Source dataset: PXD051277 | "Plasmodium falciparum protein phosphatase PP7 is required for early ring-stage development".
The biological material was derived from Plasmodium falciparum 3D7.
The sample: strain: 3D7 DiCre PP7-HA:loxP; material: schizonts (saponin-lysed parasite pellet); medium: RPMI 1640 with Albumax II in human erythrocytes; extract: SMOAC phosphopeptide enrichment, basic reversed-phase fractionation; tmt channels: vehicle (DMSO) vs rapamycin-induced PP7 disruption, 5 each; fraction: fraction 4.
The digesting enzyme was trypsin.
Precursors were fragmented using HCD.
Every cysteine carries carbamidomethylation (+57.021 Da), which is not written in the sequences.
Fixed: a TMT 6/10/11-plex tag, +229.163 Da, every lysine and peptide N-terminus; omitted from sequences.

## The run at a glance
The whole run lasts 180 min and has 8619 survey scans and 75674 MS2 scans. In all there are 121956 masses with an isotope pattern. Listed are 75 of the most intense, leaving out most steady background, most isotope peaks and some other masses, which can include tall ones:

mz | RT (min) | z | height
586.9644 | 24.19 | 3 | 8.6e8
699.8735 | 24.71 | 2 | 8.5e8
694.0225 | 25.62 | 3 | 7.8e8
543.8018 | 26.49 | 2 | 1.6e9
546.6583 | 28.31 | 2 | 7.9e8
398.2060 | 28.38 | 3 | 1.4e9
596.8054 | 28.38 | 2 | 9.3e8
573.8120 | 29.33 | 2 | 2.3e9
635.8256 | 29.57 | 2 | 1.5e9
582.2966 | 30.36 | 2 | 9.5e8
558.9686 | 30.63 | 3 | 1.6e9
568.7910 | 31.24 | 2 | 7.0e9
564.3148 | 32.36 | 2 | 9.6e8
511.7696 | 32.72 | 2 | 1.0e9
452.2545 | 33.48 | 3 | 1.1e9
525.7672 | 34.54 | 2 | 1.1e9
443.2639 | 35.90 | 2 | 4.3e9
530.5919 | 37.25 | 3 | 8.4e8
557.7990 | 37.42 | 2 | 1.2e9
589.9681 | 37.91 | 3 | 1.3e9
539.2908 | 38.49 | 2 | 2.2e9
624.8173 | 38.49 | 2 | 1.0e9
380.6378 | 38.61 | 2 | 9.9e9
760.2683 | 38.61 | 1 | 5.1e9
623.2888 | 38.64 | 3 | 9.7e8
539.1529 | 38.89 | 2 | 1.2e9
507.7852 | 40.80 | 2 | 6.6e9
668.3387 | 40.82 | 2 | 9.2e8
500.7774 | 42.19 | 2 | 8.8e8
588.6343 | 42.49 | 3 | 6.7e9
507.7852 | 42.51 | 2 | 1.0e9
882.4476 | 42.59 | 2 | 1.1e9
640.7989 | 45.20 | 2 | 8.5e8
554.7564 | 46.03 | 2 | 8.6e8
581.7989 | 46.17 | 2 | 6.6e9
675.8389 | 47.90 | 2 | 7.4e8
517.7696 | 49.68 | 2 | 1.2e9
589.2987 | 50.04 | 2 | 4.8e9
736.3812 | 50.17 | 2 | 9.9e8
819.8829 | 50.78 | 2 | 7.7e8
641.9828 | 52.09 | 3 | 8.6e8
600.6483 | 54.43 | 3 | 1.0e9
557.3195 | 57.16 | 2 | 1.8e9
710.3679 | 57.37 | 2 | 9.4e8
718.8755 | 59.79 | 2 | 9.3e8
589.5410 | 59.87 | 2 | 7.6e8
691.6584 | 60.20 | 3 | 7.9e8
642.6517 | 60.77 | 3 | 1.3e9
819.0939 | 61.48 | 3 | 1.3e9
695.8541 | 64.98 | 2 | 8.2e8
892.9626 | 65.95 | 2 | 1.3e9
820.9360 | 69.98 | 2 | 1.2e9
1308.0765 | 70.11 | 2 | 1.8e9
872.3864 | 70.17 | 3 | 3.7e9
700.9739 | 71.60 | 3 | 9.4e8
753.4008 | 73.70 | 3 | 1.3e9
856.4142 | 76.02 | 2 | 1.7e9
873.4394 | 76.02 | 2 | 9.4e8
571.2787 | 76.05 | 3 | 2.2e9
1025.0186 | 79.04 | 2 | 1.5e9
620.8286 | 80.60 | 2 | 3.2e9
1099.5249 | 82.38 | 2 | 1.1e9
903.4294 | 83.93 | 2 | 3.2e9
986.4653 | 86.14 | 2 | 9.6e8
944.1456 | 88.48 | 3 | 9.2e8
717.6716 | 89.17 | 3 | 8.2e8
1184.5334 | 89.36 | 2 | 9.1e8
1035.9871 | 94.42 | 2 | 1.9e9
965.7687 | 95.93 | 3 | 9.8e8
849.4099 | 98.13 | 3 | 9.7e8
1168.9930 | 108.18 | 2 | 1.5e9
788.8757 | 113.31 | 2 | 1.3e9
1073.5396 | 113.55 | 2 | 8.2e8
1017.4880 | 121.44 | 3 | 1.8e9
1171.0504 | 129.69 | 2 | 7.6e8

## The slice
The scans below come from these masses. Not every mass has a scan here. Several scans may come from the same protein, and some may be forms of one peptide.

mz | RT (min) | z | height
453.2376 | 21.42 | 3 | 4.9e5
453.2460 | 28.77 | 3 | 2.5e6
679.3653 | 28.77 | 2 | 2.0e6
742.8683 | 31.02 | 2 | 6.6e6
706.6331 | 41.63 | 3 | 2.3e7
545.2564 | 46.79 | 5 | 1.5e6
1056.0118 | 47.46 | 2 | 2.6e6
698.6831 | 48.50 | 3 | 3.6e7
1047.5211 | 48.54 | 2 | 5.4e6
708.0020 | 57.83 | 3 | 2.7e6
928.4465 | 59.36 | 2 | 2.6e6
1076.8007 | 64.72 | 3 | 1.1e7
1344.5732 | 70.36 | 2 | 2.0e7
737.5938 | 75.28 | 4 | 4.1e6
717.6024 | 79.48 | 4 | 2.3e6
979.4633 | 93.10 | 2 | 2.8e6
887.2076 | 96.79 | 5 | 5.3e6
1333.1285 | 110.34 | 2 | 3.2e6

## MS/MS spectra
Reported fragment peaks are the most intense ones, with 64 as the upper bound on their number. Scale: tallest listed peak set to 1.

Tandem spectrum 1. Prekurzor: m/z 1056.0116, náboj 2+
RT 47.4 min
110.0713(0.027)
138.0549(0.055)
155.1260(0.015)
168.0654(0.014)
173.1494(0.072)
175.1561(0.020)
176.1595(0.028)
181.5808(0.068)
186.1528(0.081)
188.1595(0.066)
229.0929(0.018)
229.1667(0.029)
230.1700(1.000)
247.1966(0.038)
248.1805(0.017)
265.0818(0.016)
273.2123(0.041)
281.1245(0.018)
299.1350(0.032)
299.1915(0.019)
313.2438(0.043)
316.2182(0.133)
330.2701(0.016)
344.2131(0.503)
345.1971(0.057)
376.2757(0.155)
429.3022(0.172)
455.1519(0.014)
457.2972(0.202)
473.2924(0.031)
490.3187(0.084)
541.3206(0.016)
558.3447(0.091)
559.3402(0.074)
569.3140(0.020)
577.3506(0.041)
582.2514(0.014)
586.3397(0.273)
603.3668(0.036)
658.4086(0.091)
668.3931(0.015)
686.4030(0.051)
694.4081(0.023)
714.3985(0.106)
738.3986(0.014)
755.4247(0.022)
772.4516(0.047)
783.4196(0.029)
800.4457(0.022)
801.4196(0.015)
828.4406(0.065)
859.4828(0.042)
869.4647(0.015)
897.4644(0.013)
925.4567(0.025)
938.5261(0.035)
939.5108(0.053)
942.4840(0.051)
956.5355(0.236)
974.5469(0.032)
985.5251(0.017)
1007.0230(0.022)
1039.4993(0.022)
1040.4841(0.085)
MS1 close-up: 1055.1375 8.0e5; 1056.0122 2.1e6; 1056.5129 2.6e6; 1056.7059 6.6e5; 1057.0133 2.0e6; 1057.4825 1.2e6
Ranking:
1) NLEQNNDPSNVS[Phospho]NK (favoured, 80%)
2) NLEQNNDPS[Phospho]NVSNK (outside chance, 15%)
Fragment ions (top candidate): y1+ (376.2757), y2+ (490.3187), b1+ (344.2131), b2+ (457.2972), b3+ (586.3397), b4+ (714.3985), b5+ (828.4406), b6+ (942.4840), y2-NH3+ (473.2924), y3-H3PO4+ (559.3402), y4-H3PO4+ (658.4086), y5-H3PO4+ (772.4516), y6-H3PO4+ (859.4828), y7-H3PO4+ (956.5355), b3-NH3+ (569.3140), b6-NH3+ (925.4567), b7-H2O+ (1039.4993), b7-NH3+ (1040.4841), a1+ (316.2182), a2+ (429.3022), a3+ (558.3447), a4+ (686.4030), a5+ (800.4457), parent-H3PO4++ (1007.0230), internal NN (229.0929), internal PSN-H2O (281.1245), internal PSN (299.1350), tag ion (230.1700)

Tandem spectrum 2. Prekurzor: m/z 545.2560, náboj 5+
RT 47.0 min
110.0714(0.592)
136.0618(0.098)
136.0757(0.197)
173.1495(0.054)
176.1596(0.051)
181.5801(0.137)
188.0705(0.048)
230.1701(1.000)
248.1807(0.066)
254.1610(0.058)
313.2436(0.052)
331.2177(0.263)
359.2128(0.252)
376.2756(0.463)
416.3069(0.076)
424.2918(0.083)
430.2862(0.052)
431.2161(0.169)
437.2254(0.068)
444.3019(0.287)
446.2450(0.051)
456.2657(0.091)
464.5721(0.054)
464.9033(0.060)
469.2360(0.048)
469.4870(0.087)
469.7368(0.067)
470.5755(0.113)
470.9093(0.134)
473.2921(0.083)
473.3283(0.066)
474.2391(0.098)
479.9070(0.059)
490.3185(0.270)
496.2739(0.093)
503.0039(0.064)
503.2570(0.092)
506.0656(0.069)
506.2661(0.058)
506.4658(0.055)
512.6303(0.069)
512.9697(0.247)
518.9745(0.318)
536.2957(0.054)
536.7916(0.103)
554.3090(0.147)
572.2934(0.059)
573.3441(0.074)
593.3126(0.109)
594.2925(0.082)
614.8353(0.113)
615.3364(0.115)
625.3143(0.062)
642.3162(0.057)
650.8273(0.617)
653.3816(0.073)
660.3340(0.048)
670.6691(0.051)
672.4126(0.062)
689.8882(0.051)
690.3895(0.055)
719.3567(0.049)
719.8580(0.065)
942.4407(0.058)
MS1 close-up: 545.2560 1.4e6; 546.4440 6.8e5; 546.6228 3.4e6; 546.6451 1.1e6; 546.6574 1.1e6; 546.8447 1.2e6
Ranking:
1) EPLRNYS[Phospho]NDHPRNS[Phospho]YNK (favoured, 75%)
2) something else (outside chance, 25%)
Fragment ions: y1+ (376.2756), y2+ (490.3185), y3+ (653.3816), y7++ (594.2925), b1+ (359.2128), b2+ (456.2657), y2-NH3+ (473.2921), b7-H3PO4++ (536.2957), b8-H3PO4++ (593.3126), b9-H3PO4++ (650.8273), b10-H3PO4++ (719.3567), a1+ (331.2177), Imm-H (110.0714), Imm-Y (136.0757), tag ion (230.1701), b10-H3PO4++ isotope (719.8580)

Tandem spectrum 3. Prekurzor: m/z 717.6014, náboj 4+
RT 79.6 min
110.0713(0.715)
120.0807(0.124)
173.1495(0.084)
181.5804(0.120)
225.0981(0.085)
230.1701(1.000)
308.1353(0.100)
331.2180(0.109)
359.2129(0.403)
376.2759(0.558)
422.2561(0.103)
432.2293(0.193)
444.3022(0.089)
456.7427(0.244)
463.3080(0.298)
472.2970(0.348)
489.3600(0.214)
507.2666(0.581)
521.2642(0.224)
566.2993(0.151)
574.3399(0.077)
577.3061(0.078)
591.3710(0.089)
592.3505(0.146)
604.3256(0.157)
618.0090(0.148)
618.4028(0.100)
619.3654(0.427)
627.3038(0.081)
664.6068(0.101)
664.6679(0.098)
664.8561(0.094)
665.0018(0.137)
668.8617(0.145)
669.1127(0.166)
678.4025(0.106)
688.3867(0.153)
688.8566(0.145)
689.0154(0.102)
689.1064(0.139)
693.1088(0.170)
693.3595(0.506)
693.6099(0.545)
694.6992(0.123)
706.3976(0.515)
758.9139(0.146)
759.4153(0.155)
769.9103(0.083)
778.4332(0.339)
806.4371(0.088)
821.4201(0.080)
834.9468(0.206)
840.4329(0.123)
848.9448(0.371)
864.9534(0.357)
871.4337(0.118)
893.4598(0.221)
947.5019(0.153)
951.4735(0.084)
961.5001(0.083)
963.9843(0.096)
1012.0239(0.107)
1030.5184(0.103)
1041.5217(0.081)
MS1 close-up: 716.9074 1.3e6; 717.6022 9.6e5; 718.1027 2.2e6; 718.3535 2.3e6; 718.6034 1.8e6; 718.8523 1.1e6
Ranking:
1) EIFSHS[Phospho]EPDEKHDCEIK (secure, 99%)
Fragment ions: y1+ (376.2759), y2+ (489.3600), y3+ (618.4028), y4+ (778.4332), y5+ (893.4598), y6+ (1030.5184), y8++ (758.9139), y10++ (864.9534), b1+ (359.2129), b2+ (472.2970), b3+ (619.3654), b4+ (706.3976), y12-H3PO4++ (963.9843), b4-H2O+ (688.3867), b6-H3PO4++ (456.7427), b7-H3PO4+ (1041.5217), b7-H3PO4++ (521.2642), b9-H3PO4++ (627.3038), a1+ (331.2180), a2+ (444.3022), a3+ (591.3710), a4+ (678.4025), parent-H3PO4++++ (693.1088), internal SH (225.0981), internal PDEKHD (951.4735), Imm-H (110.0713), Imm-F (120.0807), tag ion (230.1701), parent-H3PO4++++ isotope (693.3595), parent-H3PO4++++ 2nd isotope (693.6099), y8++ isotope (759.4153)

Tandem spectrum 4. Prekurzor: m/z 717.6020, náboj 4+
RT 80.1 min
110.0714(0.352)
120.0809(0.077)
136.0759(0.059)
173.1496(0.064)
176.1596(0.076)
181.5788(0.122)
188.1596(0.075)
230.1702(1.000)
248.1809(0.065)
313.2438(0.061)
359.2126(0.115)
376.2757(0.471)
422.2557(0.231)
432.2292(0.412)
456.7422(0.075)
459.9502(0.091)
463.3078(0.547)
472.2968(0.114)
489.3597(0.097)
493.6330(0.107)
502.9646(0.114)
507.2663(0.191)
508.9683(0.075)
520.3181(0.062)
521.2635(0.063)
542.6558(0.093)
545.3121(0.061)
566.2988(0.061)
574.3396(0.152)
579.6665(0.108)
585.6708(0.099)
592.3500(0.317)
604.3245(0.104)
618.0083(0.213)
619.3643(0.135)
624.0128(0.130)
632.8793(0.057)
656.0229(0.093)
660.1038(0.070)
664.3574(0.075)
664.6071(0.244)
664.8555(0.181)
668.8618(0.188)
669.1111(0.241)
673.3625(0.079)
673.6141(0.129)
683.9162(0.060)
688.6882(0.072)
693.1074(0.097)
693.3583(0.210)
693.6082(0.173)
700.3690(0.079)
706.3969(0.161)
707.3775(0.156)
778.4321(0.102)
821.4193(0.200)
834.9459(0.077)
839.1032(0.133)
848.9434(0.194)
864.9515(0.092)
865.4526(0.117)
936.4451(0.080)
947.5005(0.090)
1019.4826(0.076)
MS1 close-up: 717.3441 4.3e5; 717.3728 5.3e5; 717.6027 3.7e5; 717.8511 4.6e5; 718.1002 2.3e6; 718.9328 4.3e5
Same precursor as scan 3. The peaks in common include that scan's b1+, b2+, b3+, b4+, y1+, y2+, y4+ and y10++.
Ranking:
1) EIFSHS[Phospho]EPDEKHDCEIK (probable, 95%)
Fragment ions: y1+ (376.2757), y2+ (489.3597), y4+ (778.4321), y10++ (864.9515), b1+ (359.2126), b2+ (472.2968), b3+ (619.3643), b4+ (706.3969), b6-H3PO4++ (456.7422), b7-H3PO4++ (521.2635), parent-H3PO4++++ (693.1074), Imm-H (110.0714), Imm-F (120.0809), tag ion (230.1702), parent-H3PO4++++ isotope (693.3583), parent-H3PO4++++ 2nd isotope (693.6082), y10++ isotope (865.4526)

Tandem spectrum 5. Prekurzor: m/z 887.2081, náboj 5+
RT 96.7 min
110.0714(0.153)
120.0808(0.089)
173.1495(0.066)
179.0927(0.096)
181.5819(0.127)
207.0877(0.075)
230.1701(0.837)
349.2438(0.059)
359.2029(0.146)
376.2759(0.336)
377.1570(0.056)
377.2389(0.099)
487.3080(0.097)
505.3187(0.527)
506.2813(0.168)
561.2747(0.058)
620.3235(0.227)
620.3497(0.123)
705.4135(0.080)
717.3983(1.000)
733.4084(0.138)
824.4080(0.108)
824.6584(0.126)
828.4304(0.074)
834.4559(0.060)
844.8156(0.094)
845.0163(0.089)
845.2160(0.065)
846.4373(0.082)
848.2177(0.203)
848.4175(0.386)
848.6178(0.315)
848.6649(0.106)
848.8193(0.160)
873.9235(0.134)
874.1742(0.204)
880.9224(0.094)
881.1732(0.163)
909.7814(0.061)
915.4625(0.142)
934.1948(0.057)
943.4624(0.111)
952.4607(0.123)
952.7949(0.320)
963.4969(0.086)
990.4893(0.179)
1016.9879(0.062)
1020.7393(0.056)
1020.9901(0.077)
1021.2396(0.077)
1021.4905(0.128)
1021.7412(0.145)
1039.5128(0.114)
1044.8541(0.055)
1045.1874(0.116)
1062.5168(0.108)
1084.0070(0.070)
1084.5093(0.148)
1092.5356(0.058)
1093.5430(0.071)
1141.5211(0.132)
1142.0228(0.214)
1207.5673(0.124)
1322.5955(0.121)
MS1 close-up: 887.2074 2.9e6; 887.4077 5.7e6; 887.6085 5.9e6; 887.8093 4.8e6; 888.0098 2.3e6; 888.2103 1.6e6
Ranking:
1) FENITEEDDKENEDDSKEIFS[Phospho]HS[Phospho]EPDEK (favoured, 70%)
2) FENITEEDDKENEDDS[Phospho]KEIFSHS[Phospho]EPDEK (outside chance, 25%)
Fragment ions (top candidate): y1+ (376.2759), y2+ (505.3187), y3+ (620.3497), y4+ (717.3983), y4++ (359.2029), y5+ (846.4373), b1+ (377.2389), b2+ (506.2813), b3+ (620.3235), b4+ (733.4084), b5+ (834.4559), b6+ (963.4969), b7+ (1092.5356), b8+ (1207.5673), b9+ (1322.5955), b14++ (1084.0070), b15++ (1141.5211), b18+++ (952.4607), y2-H2O+ (487.3080), y5-H2O+ (828.4304), y6-H3PO4+ (915.4625), y14-H3PO4++ (1084.5093), y15-H3PO4++ (1142.0228), a1+ (349.2438), a4+ (705.4135), Imm-H (110.0714), Imm-F (120.0808), tag ion (230.1701), b18+++ isotope (952.7949), b7+ isotope (1093.5430)

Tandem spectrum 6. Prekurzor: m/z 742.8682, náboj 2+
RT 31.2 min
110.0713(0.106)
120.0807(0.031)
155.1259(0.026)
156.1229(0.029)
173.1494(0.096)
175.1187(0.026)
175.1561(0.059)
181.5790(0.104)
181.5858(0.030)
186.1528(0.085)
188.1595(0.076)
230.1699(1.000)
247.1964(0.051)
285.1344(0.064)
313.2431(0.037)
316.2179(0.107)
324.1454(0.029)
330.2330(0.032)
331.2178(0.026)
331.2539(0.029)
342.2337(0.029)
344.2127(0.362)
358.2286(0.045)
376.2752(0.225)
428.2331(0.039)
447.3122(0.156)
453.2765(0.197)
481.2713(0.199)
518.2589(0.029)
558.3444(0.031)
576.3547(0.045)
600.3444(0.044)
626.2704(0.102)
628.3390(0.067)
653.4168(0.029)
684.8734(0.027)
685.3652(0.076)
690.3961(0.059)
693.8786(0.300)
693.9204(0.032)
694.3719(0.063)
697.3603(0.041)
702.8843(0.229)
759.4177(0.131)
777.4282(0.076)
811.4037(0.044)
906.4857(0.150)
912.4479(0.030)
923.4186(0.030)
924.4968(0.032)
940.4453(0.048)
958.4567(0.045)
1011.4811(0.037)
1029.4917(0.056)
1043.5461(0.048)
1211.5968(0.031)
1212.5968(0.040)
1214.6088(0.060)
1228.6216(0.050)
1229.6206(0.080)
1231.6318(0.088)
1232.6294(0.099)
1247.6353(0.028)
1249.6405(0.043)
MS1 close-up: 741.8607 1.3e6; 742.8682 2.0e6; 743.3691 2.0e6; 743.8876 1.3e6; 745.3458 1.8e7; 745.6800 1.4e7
Ranking:
1) NHFS[Phospho]NEAK (secure, 99%)
Fragment ions: y1+ (376.2752), y2+ (447.3122), y3+ (576.3547), y4+ (690.3961), b1+ (344.2127), b2+ (481.2713), b3+ (628.3390), y3-H2O+ (558.3444), y5-H3PO4+ (759.4177), y6-H3PO4+ (906.4857), y7-H3PO4+ (1043.5461), b4-H3PO4+ (697.3603), b5-H3PO4+ (811.4037), b6-H3PO4+ (940.4453), b7-H3PO4+ (1011.4811), a1+ (316.2179), a2+ (453.2765), a3+ (600.3444), parent-H3PO4++ (693.8786), internal HF (285.1344), Imm-H (110.0713), Imm-F (120.0807), tag ion (230.1699)

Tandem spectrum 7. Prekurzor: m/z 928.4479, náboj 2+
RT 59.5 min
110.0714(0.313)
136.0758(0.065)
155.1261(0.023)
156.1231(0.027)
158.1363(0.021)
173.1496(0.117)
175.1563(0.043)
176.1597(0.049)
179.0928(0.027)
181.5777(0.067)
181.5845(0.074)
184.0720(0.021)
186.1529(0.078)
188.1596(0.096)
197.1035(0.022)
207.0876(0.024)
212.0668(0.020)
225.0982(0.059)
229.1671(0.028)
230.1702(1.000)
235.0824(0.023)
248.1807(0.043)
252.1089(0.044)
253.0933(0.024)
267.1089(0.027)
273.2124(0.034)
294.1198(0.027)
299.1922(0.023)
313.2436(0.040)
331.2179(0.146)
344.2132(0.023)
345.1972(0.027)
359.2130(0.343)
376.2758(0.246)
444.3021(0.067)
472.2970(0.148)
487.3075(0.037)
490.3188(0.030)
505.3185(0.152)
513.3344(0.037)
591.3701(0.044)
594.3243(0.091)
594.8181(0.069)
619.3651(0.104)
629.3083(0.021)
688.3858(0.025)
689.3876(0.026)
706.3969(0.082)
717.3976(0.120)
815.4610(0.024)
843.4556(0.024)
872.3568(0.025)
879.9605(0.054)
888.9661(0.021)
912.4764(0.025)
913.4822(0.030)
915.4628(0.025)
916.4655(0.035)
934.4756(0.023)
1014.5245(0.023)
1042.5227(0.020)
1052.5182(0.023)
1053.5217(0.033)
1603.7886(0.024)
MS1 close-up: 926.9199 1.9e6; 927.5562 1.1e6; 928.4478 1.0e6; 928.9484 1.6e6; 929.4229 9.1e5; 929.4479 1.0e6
Compared with scan 3, this peptide measures about 1011.50 Da lighter. Recurring here: scan 3's b1+, b2+, b3+, b4+ and y1+.
Ranking:
1) EIFSHS[Phospho]EPDEK (secure, 99%)
Fragment ions: y1+ (376.2758), y2+ (505.3185), y4+ (717.3976), b1+ (359.2130), b2+ (472.2970), b3+ (619.3651), b4+ (706.3969), b5+ (843.4556), y2-H2O+ (487.3075), y6-H3PO4+ (915.4628), y7-H3PO4+ (1052.5182), b4-H2O+ (688.3858), b6-H3PO4+ (912.4764), a1+ (331.2179), a2+ (444.3021), a3+ (591.3701), a5+ (815.4610), internal SH-CO (197.1035), internal SH-H2O (207.0876), internal SH (225.0982), Imm-H (110.0714), tag ion (230.1702)

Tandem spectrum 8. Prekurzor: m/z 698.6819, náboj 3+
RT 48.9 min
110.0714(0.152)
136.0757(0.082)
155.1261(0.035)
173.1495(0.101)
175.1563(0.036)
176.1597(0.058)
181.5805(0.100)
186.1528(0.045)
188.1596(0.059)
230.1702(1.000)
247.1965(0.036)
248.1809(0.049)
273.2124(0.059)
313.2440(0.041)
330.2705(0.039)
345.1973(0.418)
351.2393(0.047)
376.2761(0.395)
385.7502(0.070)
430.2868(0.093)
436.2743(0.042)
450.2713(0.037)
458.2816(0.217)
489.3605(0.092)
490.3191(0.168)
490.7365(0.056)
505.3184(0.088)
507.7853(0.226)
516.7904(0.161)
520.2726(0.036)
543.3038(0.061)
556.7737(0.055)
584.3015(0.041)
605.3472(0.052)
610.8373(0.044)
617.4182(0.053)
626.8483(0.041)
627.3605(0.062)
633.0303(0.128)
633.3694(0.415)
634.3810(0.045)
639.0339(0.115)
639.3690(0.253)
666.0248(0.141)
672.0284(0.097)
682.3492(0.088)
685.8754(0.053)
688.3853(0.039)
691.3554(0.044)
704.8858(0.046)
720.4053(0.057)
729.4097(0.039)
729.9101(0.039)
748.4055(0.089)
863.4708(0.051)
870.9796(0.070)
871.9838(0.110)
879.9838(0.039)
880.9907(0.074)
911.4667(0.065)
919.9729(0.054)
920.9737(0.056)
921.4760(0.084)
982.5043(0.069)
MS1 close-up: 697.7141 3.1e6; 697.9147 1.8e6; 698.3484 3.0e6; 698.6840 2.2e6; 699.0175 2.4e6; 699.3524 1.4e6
Ranking:
1) KNS[Phospho]EDAYDGAEK (secure, 99%)
Fragment ions: y1+ (376.2761), y2+ (505.3184), y5+ (748.4055), y6+ (911.4667), y7+ (982.5043), b2++ (351.2393), b5++ (556.7737), b3-H3PO4++ (385.7502), b4-H3PO4++ (450.2713), b5-H3PO4++ (507.7853), b6-H3PO4++ (543.3038), b8-H3PO4++ (682.3492), parent-H3PO4+++ (666.0248), Imm-Y (136.0757), tag ion (230.1702)

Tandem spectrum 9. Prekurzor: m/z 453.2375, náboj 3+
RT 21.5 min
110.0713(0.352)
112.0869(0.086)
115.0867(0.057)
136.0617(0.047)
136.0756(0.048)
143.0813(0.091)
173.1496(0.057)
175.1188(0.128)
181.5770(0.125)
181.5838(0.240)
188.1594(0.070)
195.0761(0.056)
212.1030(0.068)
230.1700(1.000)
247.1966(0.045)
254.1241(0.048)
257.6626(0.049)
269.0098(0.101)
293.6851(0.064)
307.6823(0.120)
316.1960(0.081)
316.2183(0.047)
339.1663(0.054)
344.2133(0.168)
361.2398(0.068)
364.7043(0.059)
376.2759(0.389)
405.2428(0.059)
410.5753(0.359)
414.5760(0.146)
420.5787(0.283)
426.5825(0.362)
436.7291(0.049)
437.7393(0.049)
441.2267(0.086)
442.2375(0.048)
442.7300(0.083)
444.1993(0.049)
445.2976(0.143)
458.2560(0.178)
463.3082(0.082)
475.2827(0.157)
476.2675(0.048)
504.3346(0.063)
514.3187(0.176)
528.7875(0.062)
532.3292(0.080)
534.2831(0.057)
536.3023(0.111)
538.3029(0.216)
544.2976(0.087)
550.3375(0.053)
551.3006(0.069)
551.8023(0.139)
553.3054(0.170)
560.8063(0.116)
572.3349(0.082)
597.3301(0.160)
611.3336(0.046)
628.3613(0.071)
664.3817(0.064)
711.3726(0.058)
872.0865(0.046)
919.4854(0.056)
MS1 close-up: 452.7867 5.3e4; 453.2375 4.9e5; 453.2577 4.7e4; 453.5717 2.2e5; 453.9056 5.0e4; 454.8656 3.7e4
Ranking:
1) NNRNS[Phospho]SK (uncertain, 50%)
2) NNRNSS[Phospho]K (uncertain, 50%)
Fragment ions (top candidate): y1+ (376.2759), y2+ (463.3082), b1+ (344.2133), b2+ (458.2560), b3++ (307.6823), b4++ (364.7043), y2-H2O+ (445.2976), y3-H3PO4+ (532.3292), b2-NH3+ (441.2267), b3-NH3+ (597.3301), b4-NH3+ (711.3726), b6-H3PO4++ (442.7300), a1+ (316.2183), parent-H3PO4+++ (420.5787), Imm-R-NH3 (112.0869), tag ion (230.1700)

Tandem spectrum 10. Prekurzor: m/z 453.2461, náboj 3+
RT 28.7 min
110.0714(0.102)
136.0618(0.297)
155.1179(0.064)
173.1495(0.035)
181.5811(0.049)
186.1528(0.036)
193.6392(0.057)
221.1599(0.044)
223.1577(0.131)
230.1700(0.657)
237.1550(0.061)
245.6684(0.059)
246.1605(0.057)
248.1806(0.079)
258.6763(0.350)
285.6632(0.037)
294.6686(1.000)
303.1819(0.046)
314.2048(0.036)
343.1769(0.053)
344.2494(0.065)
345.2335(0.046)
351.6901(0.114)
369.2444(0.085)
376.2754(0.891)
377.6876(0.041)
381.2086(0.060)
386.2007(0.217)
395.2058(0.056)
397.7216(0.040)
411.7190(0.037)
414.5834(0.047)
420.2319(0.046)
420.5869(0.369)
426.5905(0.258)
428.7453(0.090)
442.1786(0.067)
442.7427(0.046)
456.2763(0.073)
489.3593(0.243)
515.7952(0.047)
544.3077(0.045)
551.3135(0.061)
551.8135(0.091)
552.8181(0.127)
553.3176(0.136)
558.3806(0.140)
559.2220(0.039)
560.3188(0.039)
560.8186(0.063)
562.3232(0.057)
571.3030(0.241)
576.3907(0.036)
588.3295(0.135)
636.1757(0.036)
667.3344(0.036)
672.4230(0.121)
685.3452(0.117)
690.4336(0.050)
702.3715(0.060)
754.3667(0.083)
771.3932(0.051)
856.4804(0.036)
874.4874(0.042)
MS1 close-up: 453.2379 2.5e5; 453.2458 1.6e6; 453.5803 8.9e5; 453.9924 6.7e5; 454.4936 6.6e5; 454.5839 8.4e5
Ranking:
1) RSDNS[Phospho]LK (secure, 99%)
Fragment ions: y1+ (376.2754), y2+ (489.3593), b1++ (193.6392), b2++ (237.1550), b3+ (588.3295), b3++ (294.6686), b4+ (702.3715), b4++ (351.6901), y3-H3PO4+ (558.3806), y4-H3PO4+ (672.4230), y6-H3PO4+ (874.4874), b2-NH3+ (456.2763), b3-NH3+ (571.3030), b3-H2O++ (285.6632), b4-NH3+ (685.3452), b4-NH3++ (343.1769), b5-H3PO4+ (771.3932), b5-H3PO4++ (386.2007), b6-H3PO4++ (442.7427), parent-H3PO4+++ (420.5869), tag ion (230.1700)

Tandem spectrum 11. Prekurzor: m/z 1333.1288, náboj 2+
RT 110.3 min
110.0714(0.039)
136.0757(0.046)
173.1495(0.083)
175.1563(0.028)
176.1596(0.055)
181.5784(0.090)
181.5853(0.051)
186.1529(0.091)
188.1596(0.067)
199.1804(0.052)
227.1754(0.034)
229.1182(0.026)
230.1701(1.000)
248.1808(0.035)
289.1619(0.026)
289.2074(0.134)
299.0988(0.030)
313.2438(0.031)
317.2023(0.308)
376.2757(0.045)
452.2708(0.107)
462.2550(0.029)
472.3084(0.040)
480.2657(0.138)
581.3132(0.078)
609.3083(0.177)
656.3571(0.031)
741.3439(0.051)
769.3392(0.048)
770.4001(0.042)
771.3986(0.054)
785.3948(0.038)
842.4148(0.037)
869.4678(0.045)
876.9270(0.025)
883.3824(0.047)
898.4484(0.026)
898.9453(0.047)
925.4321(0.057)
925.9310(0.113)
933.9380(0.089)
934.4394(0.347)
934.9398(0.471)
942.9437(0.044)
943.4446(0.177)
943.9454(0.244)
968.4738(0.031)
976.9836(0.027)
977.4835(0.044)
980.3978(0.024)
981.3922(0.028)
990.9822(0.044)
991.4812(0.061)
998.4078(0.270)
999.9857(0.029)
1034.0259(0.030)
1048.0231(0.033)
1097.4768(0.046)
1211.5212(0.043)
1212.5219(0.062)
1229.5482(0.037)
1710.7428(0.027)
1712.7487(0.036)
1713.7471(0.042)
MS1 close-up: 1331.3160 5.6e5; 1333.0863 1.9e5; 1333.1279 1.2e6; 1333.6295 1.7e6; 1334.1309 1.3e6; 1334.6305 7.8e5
Ranking:
1) SYECNDVNKNS[Phospho]DIIILDD (secure, 99%)
Fragment ions: b1+ (317.2023), b2+ (480.2657), b3+ (609.3083), b4+ (769.3392), b5+ (883.3824), b6+ (998.4078), b7+ (1097.4768), b8+ (1211.5212), b2-H2O+ (462.2550), b6-H2O+ (980.3978), b12-H3PO4++ (933.9380), a1+ (289.2074), a2+ (452.2708), a3+ (581.3132), a4+ (741.3439), Imm-Y (136.0757), tag ion (230.1701), b8+ isotope (1212.5219)

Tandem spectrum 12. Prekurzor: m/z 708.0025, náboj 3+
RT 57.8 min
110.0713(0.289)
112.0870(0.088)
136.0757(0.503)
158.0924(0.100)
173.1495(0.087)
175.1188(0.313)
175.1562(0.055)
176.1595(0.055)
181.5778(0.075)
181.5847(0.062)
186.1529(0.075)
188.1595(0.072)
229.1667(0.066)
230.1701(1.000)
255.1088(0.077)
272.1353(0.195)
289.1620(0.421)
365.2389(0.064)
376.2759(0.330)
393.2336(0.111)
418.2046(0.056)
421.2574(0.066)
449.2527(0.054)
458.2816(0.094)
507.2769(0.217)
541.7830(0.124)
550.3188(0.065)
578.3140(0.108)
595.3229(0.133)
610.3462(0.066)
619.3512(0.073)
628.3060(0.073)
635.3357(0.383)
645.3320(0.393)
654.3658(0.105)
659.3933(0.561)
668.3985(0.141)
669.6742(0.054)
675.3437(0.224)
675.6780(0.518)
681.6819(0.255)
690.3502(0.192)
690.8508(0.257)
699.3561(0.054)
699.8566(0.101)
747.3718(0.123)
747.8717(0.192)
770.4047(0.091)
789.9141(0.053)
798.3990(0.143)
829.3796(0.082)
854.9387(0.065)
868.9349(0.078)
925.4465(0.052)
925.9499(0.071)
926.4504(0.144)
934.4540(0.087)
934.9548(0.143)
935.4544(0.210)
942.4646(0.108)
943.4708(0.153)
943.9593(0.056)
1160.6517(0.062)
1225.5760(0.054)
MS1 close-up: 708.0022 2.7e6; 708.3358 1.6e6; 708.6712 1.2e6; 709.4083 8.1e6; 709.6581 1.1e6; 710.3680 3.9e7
Ranking:
1) YNAGYQRLS[Phospho]DNLENR (secure, 99%)
Fragment ions: y1+ (175.1188), y2+ (289.1620), y3+ (418.2046), y5+ (645.3320), b1+ (393.2336), b2+ (507.2769), b3+ (578.3140), b4+ (635.3357), b5+ (798.3990), b6+ (926.4504), b7++ (541.7830), y1-NH3+ (158.0924), y2-NH3+ (272.1353), y5-NH3+ (628.3060), y7-H3PO4+ (829.3796), y8-H3PO4+ (942.4646), b10-H3PO4++ (690.3502), b11-H3PO4++ (747.3718), a1+ (365.2389), a3+ (550.3188), a5+ (770.4047), parent-H3PO4+++ (675.3437), Imm-R-NH3 (112.0870), Imm-Y (136.0757), tag ion (230.1701), parent-H3PO4+++ isotope (675.6780), b10-H3PO4++ isotope (690.8508), b11-H3PO4++ isotope (747.8717)

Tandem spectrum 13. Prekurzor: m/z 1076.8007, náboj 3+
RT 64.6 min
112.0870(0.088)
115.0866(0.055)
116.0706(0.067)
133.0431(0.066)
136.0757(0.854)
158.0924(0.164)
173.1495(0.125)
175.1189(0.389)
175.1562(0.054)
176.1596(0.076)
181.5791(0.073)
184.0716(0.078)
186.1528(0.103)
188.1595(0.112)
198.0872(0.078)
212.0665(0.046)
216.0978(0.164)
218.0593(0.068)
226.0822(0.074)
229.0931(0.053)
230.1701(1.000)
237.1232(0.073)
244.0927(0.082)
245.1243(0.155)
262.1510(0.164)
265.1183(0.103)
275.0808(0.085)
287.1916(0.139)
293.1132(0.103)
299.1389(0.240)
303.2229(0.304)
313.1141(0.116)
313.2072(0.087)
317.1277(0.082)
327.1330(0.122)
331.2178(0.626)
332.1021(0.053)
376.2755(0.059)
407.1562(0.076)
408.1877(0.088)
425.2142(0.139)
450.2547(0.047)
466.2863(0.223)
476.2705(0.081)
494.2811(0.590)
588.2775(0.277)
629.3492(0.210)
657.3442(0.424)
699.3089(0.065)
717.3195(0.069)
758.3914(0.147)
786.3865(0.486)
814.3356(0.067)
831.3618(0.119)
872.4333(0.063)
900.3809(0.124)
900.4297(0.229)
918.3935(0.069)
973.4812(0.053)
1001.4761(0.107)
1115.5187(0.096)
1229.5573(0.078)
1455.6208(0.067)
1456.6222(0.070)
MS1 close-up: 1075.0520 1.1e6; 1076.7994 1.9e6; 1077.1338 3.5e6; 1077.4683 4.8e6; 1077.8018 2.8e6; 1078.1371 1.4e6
Ranking:
1) TYYENTNNCGVLS[Phospho]NTNRSNEYYSR (uncertain, 40%)
2) TYYENTNNCGVLSNT[Phospho]NRSNEYYSR (outside chance, 30%)
3) TYYENTNNCGVLSNTNRS[Phospho]NEYYSR (outside chance, 25%)
Fragment ions (top candidate): y1+ (175.1189), y2+ (262.1510), y3+ (425.2142), y4+ (588.2775), y5+ (717.3195), y6+ (831.3618), y7+ (918.3935), b1+ (331.2178), b2+ (494.2811), b3+ (657.3442), b4+ (786.3865), b5+ (900.4297), b6+ (1001.4761), b7+ (1115.5187), b8+ (1229.5573), y1-NH3+ (158.0924), y2-NH3+ (245.1243), y3-NH3+ (408.1877), y5-H2O+ (699.3089), y6-NH3+ (814.3356), y7-H2O+ (900.3809), b2-H2O+ (476.2705), a1+ (303.2229), a2+ (466.2863), a3+ (629.3492), a4+ (758.3914), a5+ (872.4333), a6+ (973.4812), internal NT-H2O (198.0872), internal NT (216.0978), internal CG (218.0593), internal EN-H2O (226.0822), internal NN (229.0931), internal EN (244.0927), internal YE-CO (265.1183), internal NC (275.0808), internal YE (293.1132), internal YY-CO (299.1389), internal CGV (317.1277), internal YY (327.1330), internal NCG (332.1021), internal YEN (407.1562), Imm-R-NH3 (112.0870), Imm-C(cam) (133.0431), Imm-Y (136.0757), tag ion (230.1701)

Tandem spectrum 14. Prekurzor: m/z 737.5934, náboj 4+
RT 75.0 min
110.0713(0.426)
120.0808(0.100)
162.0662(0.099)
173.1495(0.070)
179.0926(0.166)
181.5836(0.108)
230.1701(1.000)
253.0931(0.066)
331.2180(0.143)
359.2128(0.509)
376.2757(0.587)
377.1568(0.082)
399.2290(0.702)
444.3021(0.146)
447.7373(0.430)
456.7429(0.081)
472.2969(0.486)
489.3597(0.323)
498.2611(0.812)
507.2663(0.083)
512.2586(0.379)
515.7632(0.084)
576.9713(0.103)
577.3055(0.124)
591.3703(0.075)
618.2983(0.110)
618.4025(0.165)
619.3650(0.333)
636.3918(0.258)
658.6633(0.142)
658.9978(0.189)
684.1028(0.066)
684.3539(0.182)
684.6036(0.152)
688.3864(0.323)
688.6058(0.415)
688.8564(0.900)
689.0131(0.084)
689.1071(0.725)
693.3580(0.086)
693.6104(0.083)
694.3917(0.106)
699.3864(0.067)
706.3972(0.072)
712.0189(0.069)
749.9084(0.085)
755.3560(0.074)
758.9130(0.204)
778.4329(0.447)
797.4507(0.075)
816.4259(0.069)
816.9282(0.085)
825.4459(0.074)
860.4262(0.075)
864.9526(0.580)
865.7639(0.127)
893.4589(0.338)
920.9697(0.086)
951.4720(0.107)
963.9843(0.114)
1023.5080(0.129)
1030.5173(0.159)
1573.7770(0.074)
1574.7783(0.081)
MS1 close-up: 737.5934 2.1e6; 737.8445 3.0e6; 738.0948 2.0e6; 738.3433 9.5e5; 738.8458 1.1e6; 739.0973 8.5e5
Against scan 4, the neutral mass is about 79.97 Da heavier. Recurring here: scan 4's b1+, b2+, b3+, y1+, y2+, y4+ and y10++.
Ranking:
1) EIFS[Phospho]HS[Phospho]EPDEKHDCEIK (secure, 99%)
Fragment ions: y1+ (376.2757), y2+ (489.3597), y3+ (618.4025), y4+ (778.4329), y5+ (893.4589), y6+ (1030.5173), y6++ (515.7632), y7++ (694.3917), y8++ (758.9130), y9++ (816.4259), y10++ (864.9526), y10+++ (576.9713), b1+ (359.2128), b2+ (472.2969), b3+ (619.3650), y8-H2O++ (749.9084), y11-NH3++ (920.9697), y12-H3PO4++ (963.9843), b4-H3PO4+ (688.3864), b5-H3PO4+ (825.4459), a1+ (331.2180), a2+ (444.3021), a3+ (591.3703), internal HD (253.0931), internal PDEK (699.3864), internal PDEKHD (951.4720), Imm-H (110.0713), Imm-F (120.0808), tag ion (230.1701), y10+++ isotope (577.3055), y9++ isotope (816.9282)

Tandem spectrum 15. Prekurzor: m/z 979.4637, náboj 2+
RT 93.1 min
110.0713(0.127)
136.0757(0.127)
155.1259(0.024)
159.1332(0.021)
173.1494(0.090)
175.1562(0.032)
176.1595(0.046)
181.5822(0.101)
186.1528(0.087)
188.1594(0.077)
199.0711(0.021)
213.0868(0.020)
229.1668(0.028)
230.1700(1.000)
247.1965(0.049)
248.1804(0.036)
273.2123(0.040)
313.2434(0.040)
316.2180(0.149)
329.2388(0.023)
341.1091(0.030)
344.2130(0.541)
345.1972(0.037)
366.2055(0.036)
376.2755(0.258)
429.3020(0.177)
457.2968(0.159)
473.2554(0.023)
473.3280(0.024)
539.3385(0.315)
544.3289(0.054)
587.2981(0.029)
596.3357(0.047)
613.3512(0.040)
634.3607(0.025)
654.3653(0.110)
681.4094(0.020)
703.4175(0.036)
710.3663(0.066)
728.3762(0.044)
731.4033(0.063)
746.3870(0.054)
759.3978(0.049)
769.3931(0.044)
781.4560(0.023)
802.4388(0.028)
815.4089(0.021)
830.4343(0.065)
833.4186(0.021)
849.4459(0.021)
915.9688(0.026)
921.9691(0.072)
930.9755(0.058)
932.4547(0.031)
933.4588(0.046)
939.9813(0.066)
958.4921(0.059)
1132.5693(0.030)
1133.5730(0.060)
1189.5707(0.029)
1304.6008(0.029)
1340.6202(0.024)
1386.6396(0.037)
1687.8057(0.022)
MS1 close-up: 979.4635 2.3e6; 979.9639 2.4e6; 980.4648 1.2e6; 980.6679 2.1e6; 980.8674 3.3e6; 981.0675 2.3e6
Ranking:
1) NISS[Phospho]DSLYDDYK (uncertain, 55%)
2) NISSDS[Phospho]LYDDYK (outside chance, 30%)
3) NISSDSLY[Phospho]DDYK (outside chance, 10%)
Fragment ions (top candidate): y1+ (376.2755), y2+ (539.3385), y3+ (654.3653), y4+ (769.3931), y5+ (932.4547), y7+ (1132.5693), b1+ (344.2130), b2+ (457.2968), b3+ (544.3289), b4-H3PO4+ (613.3512), b5-H3PO4+ (728.3762), b6-H3PO4+ (815.4089), a1+ (316.2180), a2+ (429.3020), Imm-Y (136.0757), tag ion (230.1700)

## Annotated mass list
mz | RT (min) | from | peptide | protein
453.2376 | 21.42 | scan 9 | NNRNS[Phospho]SK (site uncertain) | RecQ mediated genome instability protein 1 OB-fold domain-containing protein (Q8IJP1)
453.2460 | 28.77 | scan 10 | RSDNS[Phospho]LK | Epoxide hydrolase 1 (Q9Y013)
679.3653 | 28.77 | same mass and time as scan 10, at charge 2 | RSDNS[Phospho]LK | Epoxide hydrolase 1 (Q9Y013)
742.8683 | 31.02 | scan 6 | NHFS[Phospho]NEAK | RecQ mediated genome instability protein 1 OB-fold domain-containing protein (Q8IJP1)
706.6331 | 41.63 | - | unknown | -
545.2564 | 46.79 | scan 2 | EPLRNYS[Phospho]NDHPRNS[Phospho]YNK (uncertain) | RecQ mediated genome instability protein 1 OB-fold domain-containing protein (Q8IJP1), if the peptide is right
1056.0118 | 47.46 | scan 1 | NLEQNNDPSNVS[Phospho]NK (site uncertain) | Kelch domain-containing protein, putative (Q8I5Z1)
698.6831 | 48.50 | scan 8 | KNS[Phospho]EDAYDGAEK | Epoxide hydrolase 1 (Q9Y013)
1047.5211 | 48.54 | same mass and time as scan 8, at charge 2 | KNS[Phospho]EDAYDGAEK | Epoxide hydrolase 1 (Q9Y013)
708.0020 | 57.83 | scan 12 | YNAGYQRLS[Phospho]DNLENR | RecQ mediated genome instability protein 1 OB-fold domain-containing protein (Q8IJP1)
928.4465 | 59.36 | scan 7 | EIFSHS[Phospho]EPDEK | RecQ mediated genome instability protein 1 OB-fold domain-containing protein (Q8IJP1)
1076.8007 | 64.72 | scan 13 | TYYENTNNCGVLS[Phospho]NTNRSNEYYSR (site uncertain) | RecQ mediated genome instability protein 1 OB-fold domain-containing protein (Q8IJP1)
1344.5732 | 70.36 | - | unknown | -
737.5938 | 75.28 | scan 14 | EIFS[Phospho]HS[Phospho]EPDEKHDCEIK | RecQ mediated genome instability protein 1 OB-fold domain-containing protein (Q8IJP1)
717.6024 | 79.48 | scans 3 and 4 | EIFSHS[Phospho]EPDEKHDCEIK | RecQ mediated genome instability protein 1 OB-fold domain-containing protein (Q8IJP1)
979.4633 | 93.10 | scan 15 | NISS[Phospho]DSLYDDYK (site uncertain) | Kelch domain-containing protein, putative (Q8I5Z1)
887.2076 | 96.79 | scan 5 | FENITEEDDKENEDDSKEIFS[Phospho]HS[Phospho]EPDEK (site uncertain) | RecQ mediated genome instability protein 1 OB-fold domain-containing protein (Q8IJP1)
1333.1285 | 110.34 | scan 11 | SYECNDVNKNS[Phospho]DIIILDD | RecQ mediated genome instability protein 1 OB-fold domain-containing protein (Q8IJP1)

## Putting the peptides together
- Scans 1 and 15: 2 peptides of Kelch domain-containing protein, putative (PF3D7_1205400, Q8I5Z1). These scans cover residues 445-456 and 690-703 of its 1085 residues.
- Scans 3, 4, 5, 6, 7, 9, 11, 12, 13 and 14: 8 peptides of RecQ mediated genome instability protein 1 OB-fold domain-containing protein (PF3D7_1015400, Q8IJP1). These scans cover residues 90-123, 288-311, 521-527, 582-604 and 756-773 of its 773 residues. Scan 2 may belong here too.
- Scans 8 and 10: 2 peptides of Epoxide hydrolase 1 (PF3D7_0301300, Q9Y013). These scans cover residues 63-69 and 95-106 of its 437 residues.